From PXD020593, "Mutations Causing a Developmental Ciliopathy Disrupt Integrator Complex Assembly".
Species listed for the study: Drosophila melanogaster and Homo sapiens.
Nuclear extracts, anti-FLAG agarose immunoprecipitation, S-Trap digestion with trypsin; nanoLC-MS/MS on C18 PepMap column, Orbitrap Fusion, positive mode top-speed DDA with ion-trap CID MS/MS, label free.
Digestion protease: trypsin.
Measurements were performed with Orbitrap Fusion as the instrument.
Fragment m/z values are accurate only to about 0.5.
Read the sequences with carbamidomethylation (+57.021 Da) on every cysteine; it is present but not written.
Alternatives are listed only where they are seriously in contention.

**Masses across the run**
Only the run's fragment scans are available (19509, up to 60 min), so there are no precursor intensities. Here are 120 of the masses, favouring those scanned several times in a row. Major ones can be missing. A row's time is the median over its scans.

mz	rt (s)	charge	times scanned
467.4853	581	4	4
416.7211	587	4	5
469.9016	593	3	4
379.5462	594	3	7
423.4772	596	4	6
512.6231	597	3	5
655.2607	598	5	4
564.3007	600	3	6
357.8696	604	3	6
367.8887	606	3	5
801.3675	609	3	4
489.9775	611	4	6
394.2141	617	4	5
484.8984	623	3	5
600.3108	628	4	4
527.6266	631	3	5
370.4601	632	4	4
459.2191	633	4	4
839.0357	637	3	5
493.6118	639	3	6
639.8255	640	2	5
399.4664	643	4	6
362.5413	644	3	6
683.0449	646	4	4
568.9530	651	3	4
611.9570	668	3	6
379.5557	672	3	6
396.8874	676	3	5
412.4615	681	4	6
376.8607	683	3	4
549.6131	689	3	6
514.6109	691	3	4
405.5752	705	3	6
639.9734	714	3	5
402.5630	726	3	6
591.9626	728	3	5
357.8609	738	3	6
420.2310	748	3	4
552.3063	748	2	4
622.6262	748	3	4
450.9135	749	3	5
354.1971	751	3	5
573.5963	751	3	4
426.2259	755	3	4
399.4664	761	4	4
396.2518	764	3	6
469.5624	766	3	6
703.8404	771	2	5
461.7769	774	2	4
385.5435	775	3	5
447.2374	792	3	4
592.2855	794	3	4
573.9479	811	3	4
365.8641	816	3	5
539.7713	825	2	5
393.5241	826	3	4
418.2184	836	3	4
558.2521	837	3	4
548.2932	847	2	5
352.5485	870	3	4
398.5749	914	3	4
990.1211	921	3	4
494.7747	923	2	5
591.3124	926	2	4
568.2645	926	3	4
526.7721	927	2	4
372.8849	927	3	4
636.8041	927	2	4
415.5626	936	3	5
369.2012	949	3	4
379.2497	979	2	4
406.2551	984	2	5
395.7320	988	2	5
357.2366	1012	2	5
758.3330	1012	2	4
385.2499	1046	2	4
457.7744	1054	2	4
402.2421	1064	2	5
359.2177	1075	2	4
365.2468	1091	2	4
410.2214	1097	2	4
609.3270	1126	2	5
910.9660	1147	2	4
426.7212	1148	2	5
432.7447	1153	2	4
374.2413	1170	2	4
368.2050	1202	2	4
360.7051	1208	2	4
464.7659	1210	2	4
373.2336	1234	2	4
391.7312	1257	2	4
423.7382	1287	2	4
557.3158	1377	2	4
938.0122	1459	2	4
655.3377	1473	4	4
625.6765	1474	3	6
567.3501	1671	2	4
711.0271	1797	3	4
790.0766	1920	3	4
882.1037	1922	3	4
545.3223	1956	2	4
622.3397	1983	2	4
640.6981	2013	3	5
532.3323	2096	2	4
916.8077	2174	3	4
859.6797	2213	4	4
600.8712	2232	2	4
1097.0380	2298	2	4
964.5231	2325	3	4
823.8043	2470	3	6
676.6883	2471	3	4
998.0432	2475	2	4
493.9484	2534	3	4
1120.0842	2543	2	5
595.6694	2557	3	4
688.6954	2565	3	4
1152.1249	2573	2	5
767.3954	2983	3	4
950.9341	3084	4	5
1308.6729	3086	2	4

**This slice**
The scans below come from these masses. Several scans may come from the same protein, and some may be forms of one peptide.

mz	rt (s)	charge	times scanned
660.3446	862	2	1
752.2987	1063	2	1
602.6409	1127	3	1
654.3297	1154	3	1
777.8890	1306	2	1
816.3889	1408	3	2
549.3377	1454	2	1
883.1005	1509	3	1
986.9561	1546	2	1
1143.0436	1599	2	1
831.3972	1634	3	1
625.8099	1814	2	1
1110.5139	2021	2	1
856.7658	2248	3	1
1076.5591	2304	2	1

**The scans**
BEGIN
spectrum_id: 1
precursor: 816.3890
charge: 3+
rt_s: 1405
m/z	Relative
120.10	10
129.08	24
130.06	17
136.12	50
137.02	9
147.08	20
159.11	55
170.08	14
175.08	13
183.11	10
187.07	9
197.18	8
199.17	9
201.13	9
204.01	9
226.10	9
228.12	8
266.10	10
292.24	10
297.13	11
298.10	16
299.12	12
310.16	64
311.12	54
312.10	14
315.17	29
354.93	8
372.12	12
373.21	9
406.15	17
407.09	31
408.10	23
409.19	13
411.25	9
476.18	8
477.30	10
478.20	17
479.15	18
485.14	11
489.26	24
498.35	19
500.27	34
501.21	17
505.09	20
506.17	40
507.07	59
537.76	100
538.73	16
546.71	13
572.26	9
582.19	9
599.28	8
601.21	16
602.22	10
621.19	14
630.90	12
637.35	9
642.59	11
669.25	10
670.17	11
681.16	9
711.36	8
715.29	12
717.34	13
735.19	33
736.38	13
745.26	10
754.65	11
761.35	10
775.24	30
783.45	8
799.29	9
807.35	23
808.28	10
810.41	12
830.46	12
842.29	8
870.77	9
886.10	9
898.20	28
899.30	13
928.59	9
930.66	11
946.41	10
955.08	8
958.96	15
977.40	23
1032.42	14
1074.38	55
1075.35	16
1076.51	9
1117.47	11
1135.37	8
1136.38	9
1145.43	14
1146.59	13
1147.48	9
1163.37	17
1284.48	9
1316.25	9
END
Best candidate: GRGGYEDYPPAPLPPQMPYGER
Conf.: 99%
Competing matches: none close
Assigned peaks: y9++ = 537.76, b4-H2O = 310.16, y9 = 1074.38, imm(Y) = 136.12, y4-H2O = 506.17, b7 = 735.19, y14++ = 775.24, b8 = 898.20, y8 = 977.40, b9++ = 498.35, b11 = 1163.37, y9 13C = 1075.35, y5 = 621.19, b8 13C = 899.30, b7 13C = 736.38, b10++ = 546.71, y1 = 175.08, precursor-H2O+++ = 810.41, b12++ = 630.90, y20++ = 1117.47, y11 = 1284.48, b11++ = 582.19

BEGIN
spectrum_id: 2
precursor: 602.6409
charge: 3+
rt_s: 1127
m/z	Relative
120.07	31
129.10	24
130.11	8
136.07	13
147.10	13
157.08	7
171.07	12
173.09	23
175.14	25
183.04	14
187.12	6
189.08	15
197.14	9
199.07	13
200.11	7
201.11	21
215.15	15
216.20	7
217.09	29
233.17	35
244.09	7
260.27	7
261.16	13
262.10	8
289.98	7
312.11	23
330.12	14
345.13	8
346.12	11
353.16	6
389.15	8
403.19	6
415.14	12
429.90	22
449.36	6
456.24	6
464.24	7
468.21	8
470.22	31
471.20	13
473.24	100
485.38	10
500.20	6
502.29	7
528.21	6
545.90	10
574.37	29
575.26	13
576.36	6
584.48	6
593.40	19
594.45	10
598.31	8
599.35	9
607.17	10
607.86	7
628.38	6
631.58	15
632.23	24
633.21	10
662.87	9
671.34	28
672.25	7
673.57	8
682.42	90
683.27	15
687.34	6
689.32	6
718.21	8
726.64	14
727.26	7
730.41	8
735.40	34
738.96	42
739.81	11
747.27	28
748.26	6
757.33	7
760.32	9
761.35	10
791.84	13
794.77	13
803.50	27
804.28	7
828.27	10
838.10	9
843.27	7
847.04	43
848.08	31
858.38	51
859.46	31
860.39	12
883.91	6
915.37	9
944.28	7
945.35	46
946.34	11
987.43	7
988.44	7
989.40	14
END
Best candidate: LSEITDCEPYKPVVR
Conf.: 99%
Competing matches: none close
Assigned peaks: y11++ = 682.42, y7 = 858.38, y14++ = 847.04, y12++ = 738.96, y4 = 470.22, y7 13C = 859.46, y9++ = 574.37, y13++ = 803.50, y1 = 175.14, y10++ = 632.23, a2 = 173.09, b3-H2O = 312.11, y7++ = 429.90, b2 = 201.11, b2-H2O = 183.04, imm(Y) = 136.07, y4 13C = 471.20, y6 = 761.35, y5 = 598.31, y8 = 987.43, y1-H2O = 157.08, y3++ = 187.12

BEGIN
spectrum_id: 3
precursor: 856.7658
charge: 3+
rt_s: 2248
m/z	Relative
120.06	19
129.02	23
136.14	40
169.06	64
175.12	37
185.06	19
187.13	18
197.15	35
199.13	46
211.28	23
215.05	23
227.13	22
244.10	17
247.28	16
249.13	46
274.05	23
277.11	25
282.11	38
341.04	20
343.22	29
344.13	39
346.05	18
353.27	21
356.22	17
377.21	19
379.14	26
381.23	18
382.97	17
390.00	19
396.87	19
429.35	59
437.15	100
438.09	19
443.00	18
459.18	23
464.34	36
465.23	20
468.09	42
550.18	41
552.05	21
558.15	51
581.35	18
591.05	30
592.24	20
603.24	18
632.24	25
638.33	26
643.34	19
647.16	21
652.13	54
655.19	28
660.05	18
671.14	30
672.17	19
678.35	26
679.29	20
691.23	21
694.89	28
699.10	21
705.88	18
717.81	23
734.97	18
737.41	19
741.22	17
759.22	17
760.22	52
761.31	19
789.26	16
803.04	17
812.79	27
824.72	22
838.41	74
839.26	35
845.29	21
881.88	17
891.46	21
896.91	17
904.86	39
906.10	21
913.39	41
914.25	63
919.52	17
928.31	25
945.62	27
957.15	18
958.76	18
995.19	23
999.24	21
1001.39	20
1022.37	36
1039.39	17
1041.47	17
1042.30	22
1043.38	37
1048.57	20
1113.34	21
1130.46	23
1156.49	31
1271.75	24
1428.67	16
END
Best candidate: YICIPLPALVSPNEYSVFQSDR
Conf.: 99%
Competing matches: none close
Assigned peaks: b3 = 437.15, y7 = 838.41, y5 = 652.13, b6 = 760.22, a2 = 249.13, b4 = 550.18, imm(Y) = 136.14, y16++ = 904.86, y1 = 175.12, y7 13C = 839.26, y11++ = 671.14, b8 = 928.31, b2 = 277.11, y9 = 1130.46, b5 = 647.16, y8 = 1001.39, imm(F) = 120.06, b6 13C = 761.31, b3 13C = 438.09, y3 = 377.21, b9 = 1041.47, y12 = 1428.67

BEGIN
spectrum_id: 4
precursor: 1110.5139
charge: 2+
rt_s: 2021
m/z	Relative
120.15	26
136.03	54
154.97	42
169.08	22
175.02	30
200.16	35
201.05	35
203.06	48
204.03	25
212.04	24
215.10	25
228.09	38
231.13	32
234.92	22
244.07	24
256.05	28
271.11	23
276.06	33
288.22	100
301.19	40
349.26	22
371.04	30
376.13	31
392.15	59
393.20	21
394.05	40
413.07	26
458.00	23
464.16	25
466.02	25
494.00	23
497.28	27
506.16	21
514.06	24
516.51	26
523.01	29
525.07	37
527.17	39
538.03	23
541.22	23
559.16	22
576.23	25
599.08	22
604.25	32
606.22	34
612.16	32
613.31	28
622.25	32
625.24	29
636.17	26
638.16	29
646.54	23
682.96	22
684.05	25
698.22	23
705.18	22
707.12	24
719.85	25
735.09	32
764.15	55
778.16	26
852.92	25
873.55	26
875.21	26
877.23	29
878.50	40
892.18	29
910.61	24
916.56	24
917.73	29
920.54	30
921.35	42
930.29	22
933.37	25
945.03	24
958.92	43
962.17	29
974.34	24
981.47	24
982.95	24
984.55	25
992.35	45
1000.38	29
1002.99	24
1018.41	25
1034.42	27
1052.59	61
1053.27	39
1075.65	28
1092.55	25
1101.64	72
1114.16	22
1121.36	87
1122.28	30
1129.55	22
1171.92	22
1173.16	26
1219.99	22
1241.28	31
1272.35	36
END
Best candidate: VMYLDYTNVEDITEMDIR
Conf.: 99%
Competing matches: none close
Assigned peaks: y2 = 288.22, y9 = 1121.36, precursor-H2O++ = 1101.64, y6 = 764.15, imm(Y) = 136.03, a2 = 203.06, y8 = 992.35, b3 = 394.05, b2 = 231.13, b5 = 622.25, b5-H2O = 604.25, b3-H2O = 376.13, y9 13C = 1122.28, y1 = 175.02, y7 = 877.23, b8 = 1000.38, y8-H2O = 974.34, y2-NH3 = 271.11

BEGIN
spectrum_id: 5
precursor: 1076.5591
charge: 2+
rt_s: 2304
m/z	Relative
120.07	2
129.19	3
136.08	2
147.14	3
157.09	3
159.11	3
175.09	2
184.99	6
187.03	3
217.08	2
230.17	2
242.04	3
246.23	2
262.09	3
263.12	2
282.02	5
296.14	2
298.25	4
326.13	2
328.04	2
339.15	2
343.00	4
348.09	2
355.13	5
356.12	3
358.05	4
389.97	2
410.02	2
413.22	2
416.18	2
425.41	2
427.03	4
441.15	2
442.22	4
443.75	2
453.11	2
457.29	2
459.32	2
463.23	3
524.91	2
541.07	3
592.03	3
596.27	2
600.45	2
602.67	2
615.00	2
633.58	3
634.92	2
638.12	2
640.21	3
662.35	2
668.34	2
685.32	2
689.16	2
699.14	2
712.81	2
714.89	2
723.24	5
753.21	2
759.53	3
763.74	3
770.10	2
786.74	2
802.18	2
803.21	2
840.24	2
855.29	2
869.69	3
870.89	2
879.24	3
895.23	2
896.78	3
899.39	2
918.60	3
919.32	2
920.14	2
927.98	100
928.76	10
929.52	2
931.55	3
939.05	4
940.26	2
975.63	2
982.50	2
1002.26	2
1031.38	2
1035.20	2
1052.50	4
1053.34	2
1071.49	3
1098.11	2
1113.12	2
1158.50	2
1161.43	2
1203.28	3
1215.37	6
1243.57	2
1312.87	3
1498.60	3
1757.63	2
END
Best candidate: AIIPPSGAMVYITDFISSNR
Conf.: 90%
Competing matches: none close
Assigned peaks: y17++ = 927.98, y10 = 1215.37, b2 = 184.99, y6 = 723.24, y3-H2O = 358.05, y9 = 1052.50, b3 = 298.25, y4 = 463.23, y13-H2O = 1498.60, y9 13C = 1053.34, y16 = 1757.63, imm(F) = 120.07, y1 = 175.09

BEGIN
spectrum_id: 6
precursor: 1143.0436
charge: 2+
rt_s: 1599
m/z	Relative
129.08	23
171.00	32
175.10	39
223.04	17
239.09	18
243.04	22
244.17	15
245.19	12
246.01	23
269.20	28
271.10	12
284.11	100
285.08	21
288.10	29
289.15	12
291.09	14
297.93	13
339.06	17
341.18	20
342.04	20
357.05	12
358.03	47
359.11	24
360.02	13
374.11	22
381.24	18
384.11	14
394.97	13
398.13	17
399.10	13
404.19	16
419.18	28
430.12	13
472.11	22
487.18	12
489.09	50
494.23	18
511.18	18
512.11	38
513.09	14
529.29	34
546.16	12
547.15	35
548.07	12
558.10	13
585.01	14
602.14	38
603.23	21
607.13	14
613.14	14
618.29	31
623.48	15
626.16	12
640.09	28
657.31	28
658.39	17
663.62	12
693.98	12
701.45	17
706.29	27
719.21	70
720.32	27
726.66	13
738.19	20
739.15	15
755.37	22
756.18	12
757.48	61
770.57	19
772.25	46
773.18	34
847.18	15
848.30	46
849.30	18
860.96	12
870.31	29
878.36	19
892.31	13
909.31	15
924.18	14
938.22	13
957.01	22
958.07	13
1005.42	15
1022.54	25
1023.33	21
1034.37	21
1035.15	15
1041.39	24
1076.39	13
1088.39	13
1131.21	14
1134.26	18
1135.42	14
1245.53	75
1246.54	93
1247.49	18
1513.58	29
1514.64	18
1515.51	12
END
Best candidate: VALMNQDPGNPNWETAQMIR
Conf.: 99%
Competing matches: none close
Assigned peaks: b3 = 284.11, y10 = 1245.53, y6 = 719.21, y13++ = 757.48, y7 = 848.30, b7 = 772.25, y1 = 175.10, b5-NH3 = 512.11, y4 = 547.15, b5 = 529.29, b2 = 171.00, y5 = 618.29, y13 = 1513.58, y2 = 288.10, y3 = 419.18, b6 = 657.31, y6 13C = 720.32, y8 = 1034.37, b5-H2O = 511.18, y7 13C = 849.30, y13 13C = 1514.64, b9-NH3 = 909.31, b5-NH3 13C = 513.09, y2-NH3 = 271.10, y4 13C = 548.07

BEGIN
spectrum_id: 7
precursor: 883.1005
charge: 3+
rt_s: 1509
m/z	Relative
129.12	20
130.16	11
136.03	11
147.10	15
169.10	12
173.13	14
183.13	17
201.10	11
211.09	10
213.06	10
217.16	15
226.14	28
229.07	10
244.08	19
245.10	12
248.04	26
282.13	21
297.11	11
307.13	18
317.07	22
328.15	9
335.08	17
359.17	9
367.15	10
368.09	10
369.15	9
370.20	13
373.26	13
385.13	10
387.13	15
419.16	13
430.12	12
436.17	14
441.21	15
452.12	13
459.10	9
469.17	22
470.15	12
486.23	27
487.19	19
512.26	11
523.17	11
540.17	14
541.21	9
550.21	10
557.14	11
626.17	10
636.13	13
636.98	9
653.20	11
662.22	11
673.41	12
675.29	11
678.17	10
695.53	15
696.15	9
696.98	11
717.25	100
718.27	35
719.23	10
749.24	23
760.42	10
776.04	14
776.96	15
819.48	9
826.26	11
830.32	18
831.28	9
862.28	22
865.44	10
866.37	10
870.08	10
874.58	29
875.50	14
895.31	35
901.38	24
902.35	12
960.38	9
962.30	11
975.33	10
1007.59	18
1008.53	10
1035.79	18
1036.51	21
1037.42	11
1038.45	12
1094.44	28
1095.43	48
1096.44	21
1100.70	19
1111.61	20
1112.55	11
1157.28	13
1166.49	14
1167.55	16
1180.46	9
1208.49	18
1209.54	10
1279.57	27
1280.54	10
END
Best candidate: SCSLEGPQPSHIDQPIAIPAIECK
Conf.: 99%
Competing matches: none close
Assigned peaks: y6 = 717.25, y16++ = 895.31, y6 13C = 718.27, b2 = 248.04, y8 = 901.38, b3-H2O = 317.07, y10 = 1111.61, y20++ = 1100.70, y7 = 830.32, y2 = 307.13, y18++ = 1007.59, b3 = 335.08, y1 = 147.10, y3 = 436.17, y21++ = 1157.28, y8 13C = 902.35, b4-H2O or b8++ = 430.12, y10 13C = 1112.55, b11 = 1180.46, y7 13C = 831.28

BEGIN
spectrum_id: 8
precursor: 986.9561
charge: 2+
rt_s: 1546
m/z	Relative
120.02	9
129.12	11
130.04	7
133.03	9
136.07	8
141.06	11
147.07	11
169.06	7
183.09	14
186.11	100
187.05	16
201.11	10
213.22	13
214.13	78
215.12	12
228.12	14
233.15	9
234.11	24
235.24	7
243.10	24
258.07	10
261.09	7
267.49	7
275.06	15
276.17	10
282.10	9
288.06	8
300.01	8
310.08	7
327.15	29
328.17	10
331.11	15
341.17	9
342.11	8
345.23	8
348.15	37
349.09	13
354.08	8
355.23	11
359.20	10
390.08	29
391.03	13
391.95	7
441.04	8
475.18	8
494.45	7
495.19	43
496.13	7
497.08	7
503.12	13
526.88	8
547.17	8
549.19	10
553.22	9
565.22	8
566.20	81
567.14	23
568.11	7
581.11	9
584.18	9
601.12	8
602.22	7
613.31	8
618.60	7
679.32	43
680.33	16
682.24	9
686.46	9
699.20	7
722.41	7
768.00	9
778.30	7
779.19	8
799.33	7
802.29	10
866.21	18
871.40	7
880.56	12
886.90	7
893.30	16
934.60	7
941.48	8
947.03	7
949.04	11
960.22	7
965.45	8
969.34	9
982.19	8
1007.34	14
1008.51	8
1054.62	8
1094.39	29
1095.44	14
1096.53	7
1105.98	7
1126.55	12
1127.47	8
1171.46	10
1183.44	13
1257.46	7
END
Best candidate: NVLNCDYSNDVIAFNSK
Conf.: 99%
Competing matches: none close
Assigned peaks: a2 = 186.11, y5 = 566.20, b2 = 214.13, y4 = 495.19, y6 = 679.32, y3 = 348.15, y10 = 1094.39, b3 = 327.15, y2 = 234.11, y5 13C = 567.14, y6 13C = 680.33, y8 = 893.30, y3-NH3 = 331.11, y10 13C = 1095.44, y9 = 1007.34, y15++ = 880.56, y1-H2O = 129.12, y1 = 147.07, y5-NH3 = 549.19, imm(F) = 120.02, b5-NH3 = 584.18, imm(Y) = 136.07, y9 13C = 1008.51, b5 = 601.12, b3-NH3 = 310.08, y7 = 778.30, b6-NH3 = 699.20, y11 = 1257.46, y4 13C = 496.13

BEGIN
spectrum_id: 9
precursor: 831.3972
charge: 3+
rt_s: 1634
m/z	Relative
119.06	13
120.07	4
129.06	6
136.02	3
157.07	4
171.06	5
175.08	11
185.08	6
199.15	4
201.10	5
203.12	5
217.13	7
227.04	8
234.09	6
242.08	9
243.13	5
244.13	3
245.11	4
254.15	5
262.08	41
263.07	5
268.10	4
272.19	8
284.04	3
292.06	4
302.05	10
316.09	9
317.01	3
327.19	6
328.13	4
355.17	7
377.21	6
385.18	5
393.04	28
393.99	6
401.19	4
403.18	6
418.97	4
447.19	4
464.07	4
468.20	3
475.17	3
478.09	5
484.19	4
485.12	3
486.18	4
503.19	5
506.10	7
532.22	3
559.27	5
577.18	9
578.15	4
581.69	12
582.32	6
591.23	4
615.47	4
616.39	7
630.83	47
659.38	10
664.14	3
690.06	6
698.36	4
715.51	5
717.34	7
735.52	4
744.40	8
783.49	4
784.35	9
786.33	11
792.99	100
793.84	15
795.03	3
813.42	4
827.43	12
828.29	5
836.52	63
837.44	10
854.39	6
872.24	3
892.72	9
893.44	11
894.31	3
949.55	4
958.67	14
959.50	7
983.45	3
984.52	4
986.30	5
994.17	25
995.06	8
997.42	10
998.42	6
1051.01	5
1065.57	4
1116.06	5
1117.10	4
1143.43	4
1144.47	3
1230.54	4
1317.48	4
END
Best candidate: TCMIAMISPGLSSCEHTLNTLR
Conf.: 99%
Competing matches: none close
Assigned peaks: y14++ = 792.99, y15++ = 836.52, b2 = 262.08, b3 = 393.04, y18++ = 994.17, y17++ = 958.67, y15-H2O++ = 827.43, y16++ = 893.44, y1 = 175.08, y11++ = 659.38, b5 = 577.18, y14-NH3++ or y14-H2O++ = 784.35, y13++ or y20+++ = 744.40, y6 = 717.34, y5 = 616.39, b4 = 506.10, y7 = 854.39, b3 13C = 393.99, a2 = 234.09, y20++ = 1116.06, y4 = 503.19, b5 13C = 578.15, y9 = 1143.43, y11 = 1317.48, y10 = 1230.54, y8 = 983.45, y9 13C = 1144.47

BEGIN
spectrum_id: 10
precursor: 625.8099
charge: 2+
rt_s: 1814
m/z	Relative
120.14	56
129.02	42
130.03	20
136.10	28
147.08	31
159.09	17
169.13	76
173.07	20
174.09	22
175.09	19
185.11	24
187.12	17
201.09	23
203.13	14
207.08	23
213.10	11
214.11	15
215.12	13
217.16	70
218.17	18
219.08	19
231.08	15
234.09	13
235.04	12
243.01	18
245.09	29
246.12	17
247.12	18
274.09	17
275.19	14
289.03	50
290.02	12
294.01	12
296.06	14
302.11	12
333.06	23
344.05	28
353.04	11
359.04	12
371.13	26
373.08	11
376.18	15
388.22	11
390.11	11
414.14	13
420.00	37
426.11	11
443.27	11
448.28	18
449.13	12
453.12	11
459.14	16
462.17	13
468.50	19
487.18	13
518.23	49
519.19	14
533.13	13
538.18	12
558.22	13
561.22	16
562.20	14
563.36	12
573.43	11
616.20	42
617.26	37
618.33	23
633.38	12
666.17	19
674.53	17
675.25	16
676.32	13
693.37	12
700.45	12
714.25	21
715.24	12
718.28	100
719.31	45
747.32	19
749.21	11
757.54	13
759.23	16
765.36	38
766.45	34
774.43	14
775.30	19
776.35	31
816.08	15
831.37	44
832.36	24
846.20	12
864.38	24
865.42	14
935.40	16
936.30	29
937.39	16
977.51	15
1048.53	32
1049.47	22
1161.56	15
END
Best candidate: (ac)-MDMITVGQSVK
Conf.: 99%
Competing matches: none close
Assigned peaks: y7 = 718.28, b2 = 289.03, y5 = 518.23, y7 13C = 719.31, y8 = 831.37, y1-H2O = 129.02, b3 = 420.00, y1 = 147.08, y8 13C = 832.36, y3 = 333.06, b1 = 174.09, y2 = 246.12, y5 13C = 519.19, b4 = 533.13

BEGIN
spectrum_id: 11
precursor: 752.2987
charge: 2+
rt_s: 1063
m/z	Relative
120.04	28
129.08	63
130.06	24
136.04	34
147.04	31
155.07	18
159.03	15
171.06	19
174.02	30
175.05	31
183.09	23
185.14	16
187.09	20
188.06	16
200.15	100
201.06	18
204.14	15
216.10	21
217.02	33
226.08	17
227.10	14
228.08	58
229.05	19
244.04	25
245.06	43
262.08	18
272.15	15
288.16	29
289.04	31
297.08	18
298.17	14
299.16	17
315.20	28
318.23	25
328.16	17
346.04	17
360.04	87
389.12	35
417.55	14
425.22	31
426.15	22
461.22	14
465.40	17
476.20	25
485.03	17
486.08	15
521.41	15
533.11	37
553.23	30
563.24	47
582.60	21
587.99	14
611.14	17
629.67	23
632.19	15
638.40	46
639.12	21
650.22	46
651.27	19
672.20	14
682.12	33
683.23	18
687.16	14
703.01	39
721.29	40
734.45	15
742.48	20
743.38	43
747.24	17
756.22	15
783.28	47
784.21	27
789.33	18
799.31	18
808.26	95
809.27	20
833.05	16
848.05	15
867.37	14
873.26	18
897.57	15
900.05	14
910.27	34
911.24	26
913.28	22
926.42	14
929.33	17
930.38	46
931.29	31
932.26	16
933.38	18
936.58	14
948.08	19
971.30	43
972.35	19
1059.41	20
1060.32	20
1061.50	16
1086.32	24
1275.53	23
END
Best candidate: (ac)-MDEDYSASSSAGGGK
Conf.: 99%
Competing matches: none close
Assigned peaks: y10 = 808.26, y1-H2O = 129.08, y7 = 563.24, b6 = 783.28, y8 = 650.22, y11 = 971.30, precursor-H2O++ = 743.38, y9 = 721.29, b4 = 533.11, y5 = 389.12, imm(Y) = 136.04, b2 = 289.04, y1 = 147.04, b1 = 174.02, b6 13C = 784.21, y6 = 476.20, y3-NH3 = 244.04, y4 = 318.23, y12 = 1086.32, a8 = 913.28, y2-NH3 = 187.09, y10 13C = 809.27, y11 13C = 972.35, y8 13C = 651.27, y2 = 204.14

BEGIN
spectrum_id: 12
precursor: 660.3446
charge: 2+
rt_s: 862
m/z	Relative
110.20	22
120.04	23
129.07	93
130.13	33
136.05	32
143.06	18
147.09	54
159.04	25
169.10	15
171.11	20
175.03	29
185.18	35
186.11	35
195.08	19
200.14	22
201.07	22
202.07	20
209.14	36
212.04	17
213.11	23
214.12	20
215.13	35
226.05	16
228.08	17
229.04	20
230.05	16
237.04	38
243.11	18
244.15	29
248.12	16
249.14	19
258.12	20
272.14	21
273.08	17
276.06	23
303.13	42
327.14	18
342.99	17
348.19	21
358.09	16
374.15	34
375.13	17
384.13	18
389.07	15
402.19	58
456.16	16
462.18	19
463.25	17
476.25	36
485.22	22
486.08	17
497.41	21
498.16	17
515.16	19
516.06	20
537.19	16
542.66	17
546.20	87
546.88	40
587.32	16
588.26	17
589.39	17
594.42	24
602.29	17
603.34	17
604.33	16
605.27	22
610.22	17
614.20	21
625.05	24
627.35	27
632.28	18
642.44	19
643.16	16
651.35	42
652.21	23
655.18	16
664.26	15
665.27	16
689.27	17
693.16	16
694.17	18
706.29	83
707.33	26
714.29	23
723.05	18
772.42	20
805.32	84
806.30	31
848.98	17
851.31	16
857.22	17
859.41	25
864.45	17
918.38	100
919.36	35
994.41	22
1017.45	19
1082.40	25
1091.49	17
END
Best candidate: STNVLVTEGASNK
Conf.: 99%
Competing matches: none close
Assigned peaks: y9 = 918.38, y1-H2O = 129.07, y8 = 805.32, y7 = 706.29, b4 = 402.19, y1 = 147.09, precursor-H2O++ = 651.35, b3 = 303.13, y5 = 476.25, y9 13C = 919.36, a4 = 374.15, y8 13C = 806.30, y2-NH3 = 244.15, y7 13C = 707.33, y6 = 605.27, y3 = 348.19, b2-H2O = 171.11, b5 = 515.16, y10 = 1017.45, y2-H2O = 243.11, b4-H2O = 384.13, y7-NH3 = 689.27, b5-NH3 = 498.16, y6-NH3 = 588.26

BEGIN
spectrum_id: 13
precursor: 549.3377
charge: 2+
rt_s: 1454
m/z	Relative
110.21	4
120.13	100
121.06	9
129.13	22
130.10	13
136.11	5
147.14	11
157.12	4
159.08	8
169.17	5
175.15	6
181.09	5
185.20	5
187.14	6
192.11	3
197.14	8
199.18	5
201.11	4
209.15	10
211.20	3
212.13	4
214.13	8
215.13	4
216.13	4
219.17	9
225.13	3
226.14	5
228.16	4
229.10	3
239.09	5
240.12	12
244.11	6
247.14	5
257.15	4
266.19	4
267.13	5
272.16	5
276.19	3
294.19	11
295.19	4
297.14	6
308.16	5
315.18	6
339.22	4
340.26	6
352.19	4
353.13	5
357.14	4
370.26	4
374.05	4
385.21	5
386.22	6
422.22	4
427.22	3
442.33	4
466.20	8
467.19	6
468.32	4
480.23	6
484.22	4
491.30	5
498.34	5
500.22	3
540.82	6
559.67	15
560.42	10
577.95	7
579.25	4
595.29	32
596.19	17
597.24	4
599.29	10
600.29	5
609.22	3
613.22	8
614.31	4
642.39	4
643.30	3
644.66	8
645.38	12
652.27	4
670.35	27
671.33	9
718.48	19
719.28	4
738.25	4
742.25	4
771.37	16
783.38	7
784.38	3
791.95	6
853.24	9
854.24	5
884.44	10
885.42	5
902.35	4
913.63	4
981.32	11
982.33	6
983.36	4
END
Best candidate: VNTIATLLPR
Conf.: 90%
Competing matches: none close
Assigned peaks: y6 = 670.35, y8 = 884.44, y5 = 599.29, y6 13C = 671.33, b2 = 214.13, b2-NH3 = 197.14, y7 = 783.38, y1 = 175.15, b3-H2O = 297.14, b3 = 315.18, y4-H2O = 480.23, y2 = 272.16, y4 = 498.34, y3 = 385.21, y8 13C = 885.42, y7 13C = 784.38

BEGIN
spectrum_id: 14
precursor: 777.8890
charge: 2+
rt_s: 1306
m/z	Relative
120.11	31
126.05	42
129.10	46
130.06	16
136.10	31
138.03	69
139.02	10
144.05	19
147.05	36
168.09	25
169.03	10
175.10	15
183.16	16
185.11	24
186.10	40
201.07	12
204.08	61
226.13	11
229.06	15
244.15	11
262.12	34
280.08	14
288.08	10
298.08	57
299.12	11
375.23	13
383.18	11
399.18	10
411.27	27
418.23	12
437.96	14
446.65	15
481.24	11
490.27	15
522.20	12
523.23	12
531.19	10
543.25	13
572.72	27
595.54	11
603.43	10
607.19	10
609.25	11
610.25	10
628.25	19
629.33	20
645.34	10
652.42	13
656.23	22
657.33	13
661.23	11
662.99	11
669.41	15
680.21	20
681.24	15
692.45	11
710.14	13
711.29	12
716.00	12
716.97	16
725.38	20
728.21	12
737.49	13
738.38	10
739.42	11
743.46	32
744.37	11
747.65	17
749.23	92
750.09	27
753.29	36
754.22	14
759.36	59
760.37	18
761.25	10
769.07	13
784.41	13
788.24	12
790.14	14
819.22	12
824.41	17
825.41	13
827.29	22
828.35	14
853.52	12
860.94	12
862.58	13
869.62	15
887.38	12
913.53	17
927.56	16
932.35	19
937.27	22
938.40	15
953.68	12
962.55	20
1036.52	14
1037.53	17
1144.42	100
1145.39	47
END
Best candidate: SPILPDLQCNNAGR
Conf.: 70%
Competing matches: none close
Assigned peaks: y10 = 1144.42, b3 = 298.08, y10 13C = 1145.39, b4 = 411.27, b2 = 185.11, y8 = 932.35, y1 = 175.10, b5-H2O = 490.27, b3-H2O = 280.08, precursor-H2O++ = 769.07, y7 = 819.22, a4 = 383.18, y5 = 531.19, y4-H2O = 399.18

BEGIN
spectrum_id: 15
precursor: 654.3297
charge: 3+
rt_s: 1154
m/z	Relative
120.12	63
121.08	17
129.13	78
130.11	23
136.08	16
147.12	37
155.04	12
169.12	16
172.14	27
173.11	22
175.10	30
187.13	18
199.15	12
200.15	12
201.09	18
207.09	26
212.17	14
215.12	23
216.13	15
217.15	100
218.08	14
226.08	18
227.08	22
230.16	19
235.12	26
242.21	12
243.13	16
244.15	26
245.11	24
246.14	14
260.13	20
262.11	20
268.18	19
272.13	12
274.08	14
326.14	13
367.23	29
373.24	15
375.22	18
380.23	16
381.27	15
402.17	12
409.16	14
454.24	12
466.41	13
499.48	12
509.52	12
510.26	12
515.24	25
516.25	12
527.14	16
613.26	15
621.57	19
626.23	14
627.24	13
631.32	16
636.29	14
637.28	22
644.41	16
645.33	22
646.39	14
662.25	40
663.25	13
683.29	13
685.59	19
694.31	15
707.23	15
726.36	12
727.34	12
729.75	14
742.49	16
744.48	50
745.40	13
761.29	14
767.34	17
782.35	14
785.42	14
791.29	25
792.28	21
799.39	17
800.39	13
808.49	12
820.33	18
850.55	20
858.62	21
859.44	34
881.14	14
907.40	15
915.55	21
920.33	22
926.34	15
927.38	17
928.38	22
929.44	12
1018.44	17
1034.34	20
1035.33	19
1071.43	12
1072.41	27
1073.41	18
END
Best candidate: MLTKPEVQNECEEILK
Conf.: 99%
Competing matches: none close
Assigned peaks: a2 = 217.15, y1-H2O = 129.13, y12++ = 744.48, y1 = 147.12, y6 = 791.29, y7 = 920.33, b2-H2O = 227.08, y15++ = 915.55, y2 = 260.13, y8 = 1034.34, b7 = 799.39, b8 = 927.38, y5 or y10++ = 631.32, y3 = 373.24, y13++ = 808.49

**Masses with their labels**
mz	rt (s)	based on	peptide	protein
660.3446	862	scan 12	STNVLVTEGASNK	LD24381p1 (N0A2N3)
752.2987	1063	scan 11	(ac)-MDEDYSASSSAGGGK	Pre-mRNA-splicing factor 38 (Q9VYE9)
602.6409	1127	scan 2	LSEITDCEPYKPVVR	LD24381p1 (N0A2N3)
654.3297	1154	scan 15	MLTKPEVQNECEEILK	LD24381p1 (N0A2N3)
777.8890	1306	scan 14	SPILPDLQCNNAGR (uncertain)	LD24381p1 (N0A2N3), if the peptide is right
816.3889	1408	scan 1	GRGGYEDYPPAPLPPQMPYGER	Pre-mRNA-splicing factor 38 (Q9VYE9)
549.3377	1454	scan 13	VNTIATLLPR	LD24381p1 (N0A2N3)
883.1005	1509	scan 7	SCSLEGPQPSHIDQPIAIPAIECK	LD24381p1 (N0A2N3)
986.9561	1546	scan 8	NVLNCDYSNDVIAFNSK	LD24381p1 (N0A2N3)
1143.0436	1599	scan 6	VALMNQDPGNPNWETAQMIR	Klp10A
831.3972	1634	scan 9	TCMIAMISPGLSSCEHTLNTLR	Klp10A
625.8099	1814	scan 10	(ac)-MDMITVGQSVK	Klp10A
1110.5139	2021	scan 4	VMYLDYTNVEDITEMDIR	LD24381p1 (N0A2N3)
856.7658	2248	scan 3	YICIPLPALVSPNEYSVFQSDR	LD24381p1 (N0A2N3)
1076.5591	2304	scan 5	AIIPPSGAMVYITDFISSNR	LD24381p1 (N0A2N3)

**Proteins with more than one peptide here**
- Scans 1 and 11: 2 peptides of Pre-mRNA-splicing factor 38 (Dmel\CG1622, Q9VYE9, Drosophila melanogaster). These scans cover residues 1-15 and 300-321 of its 398 residues.
- Scans 2, 3, 4, 5, 7, 8, 12, 13 and 15: 9 peptides of LD24381p1 (CG9684-RA, N0A2N3, Drosophila melanogaster). These scans cover residues 66-87, 144-163, 184-193, 263-279, 335-358, 360-375, 387-399, 525-539 and 570-587 of its 655 residues. Scan 14 may belong here too.
- Scans 6, 9 and 10: 3 peptides of Kinesin-like protein Klp10A (Klp10A, Q960Z0, Drosophila melanogaster). These scans cover residues 1-11, 238-257 and 581-602 of its 805 residues.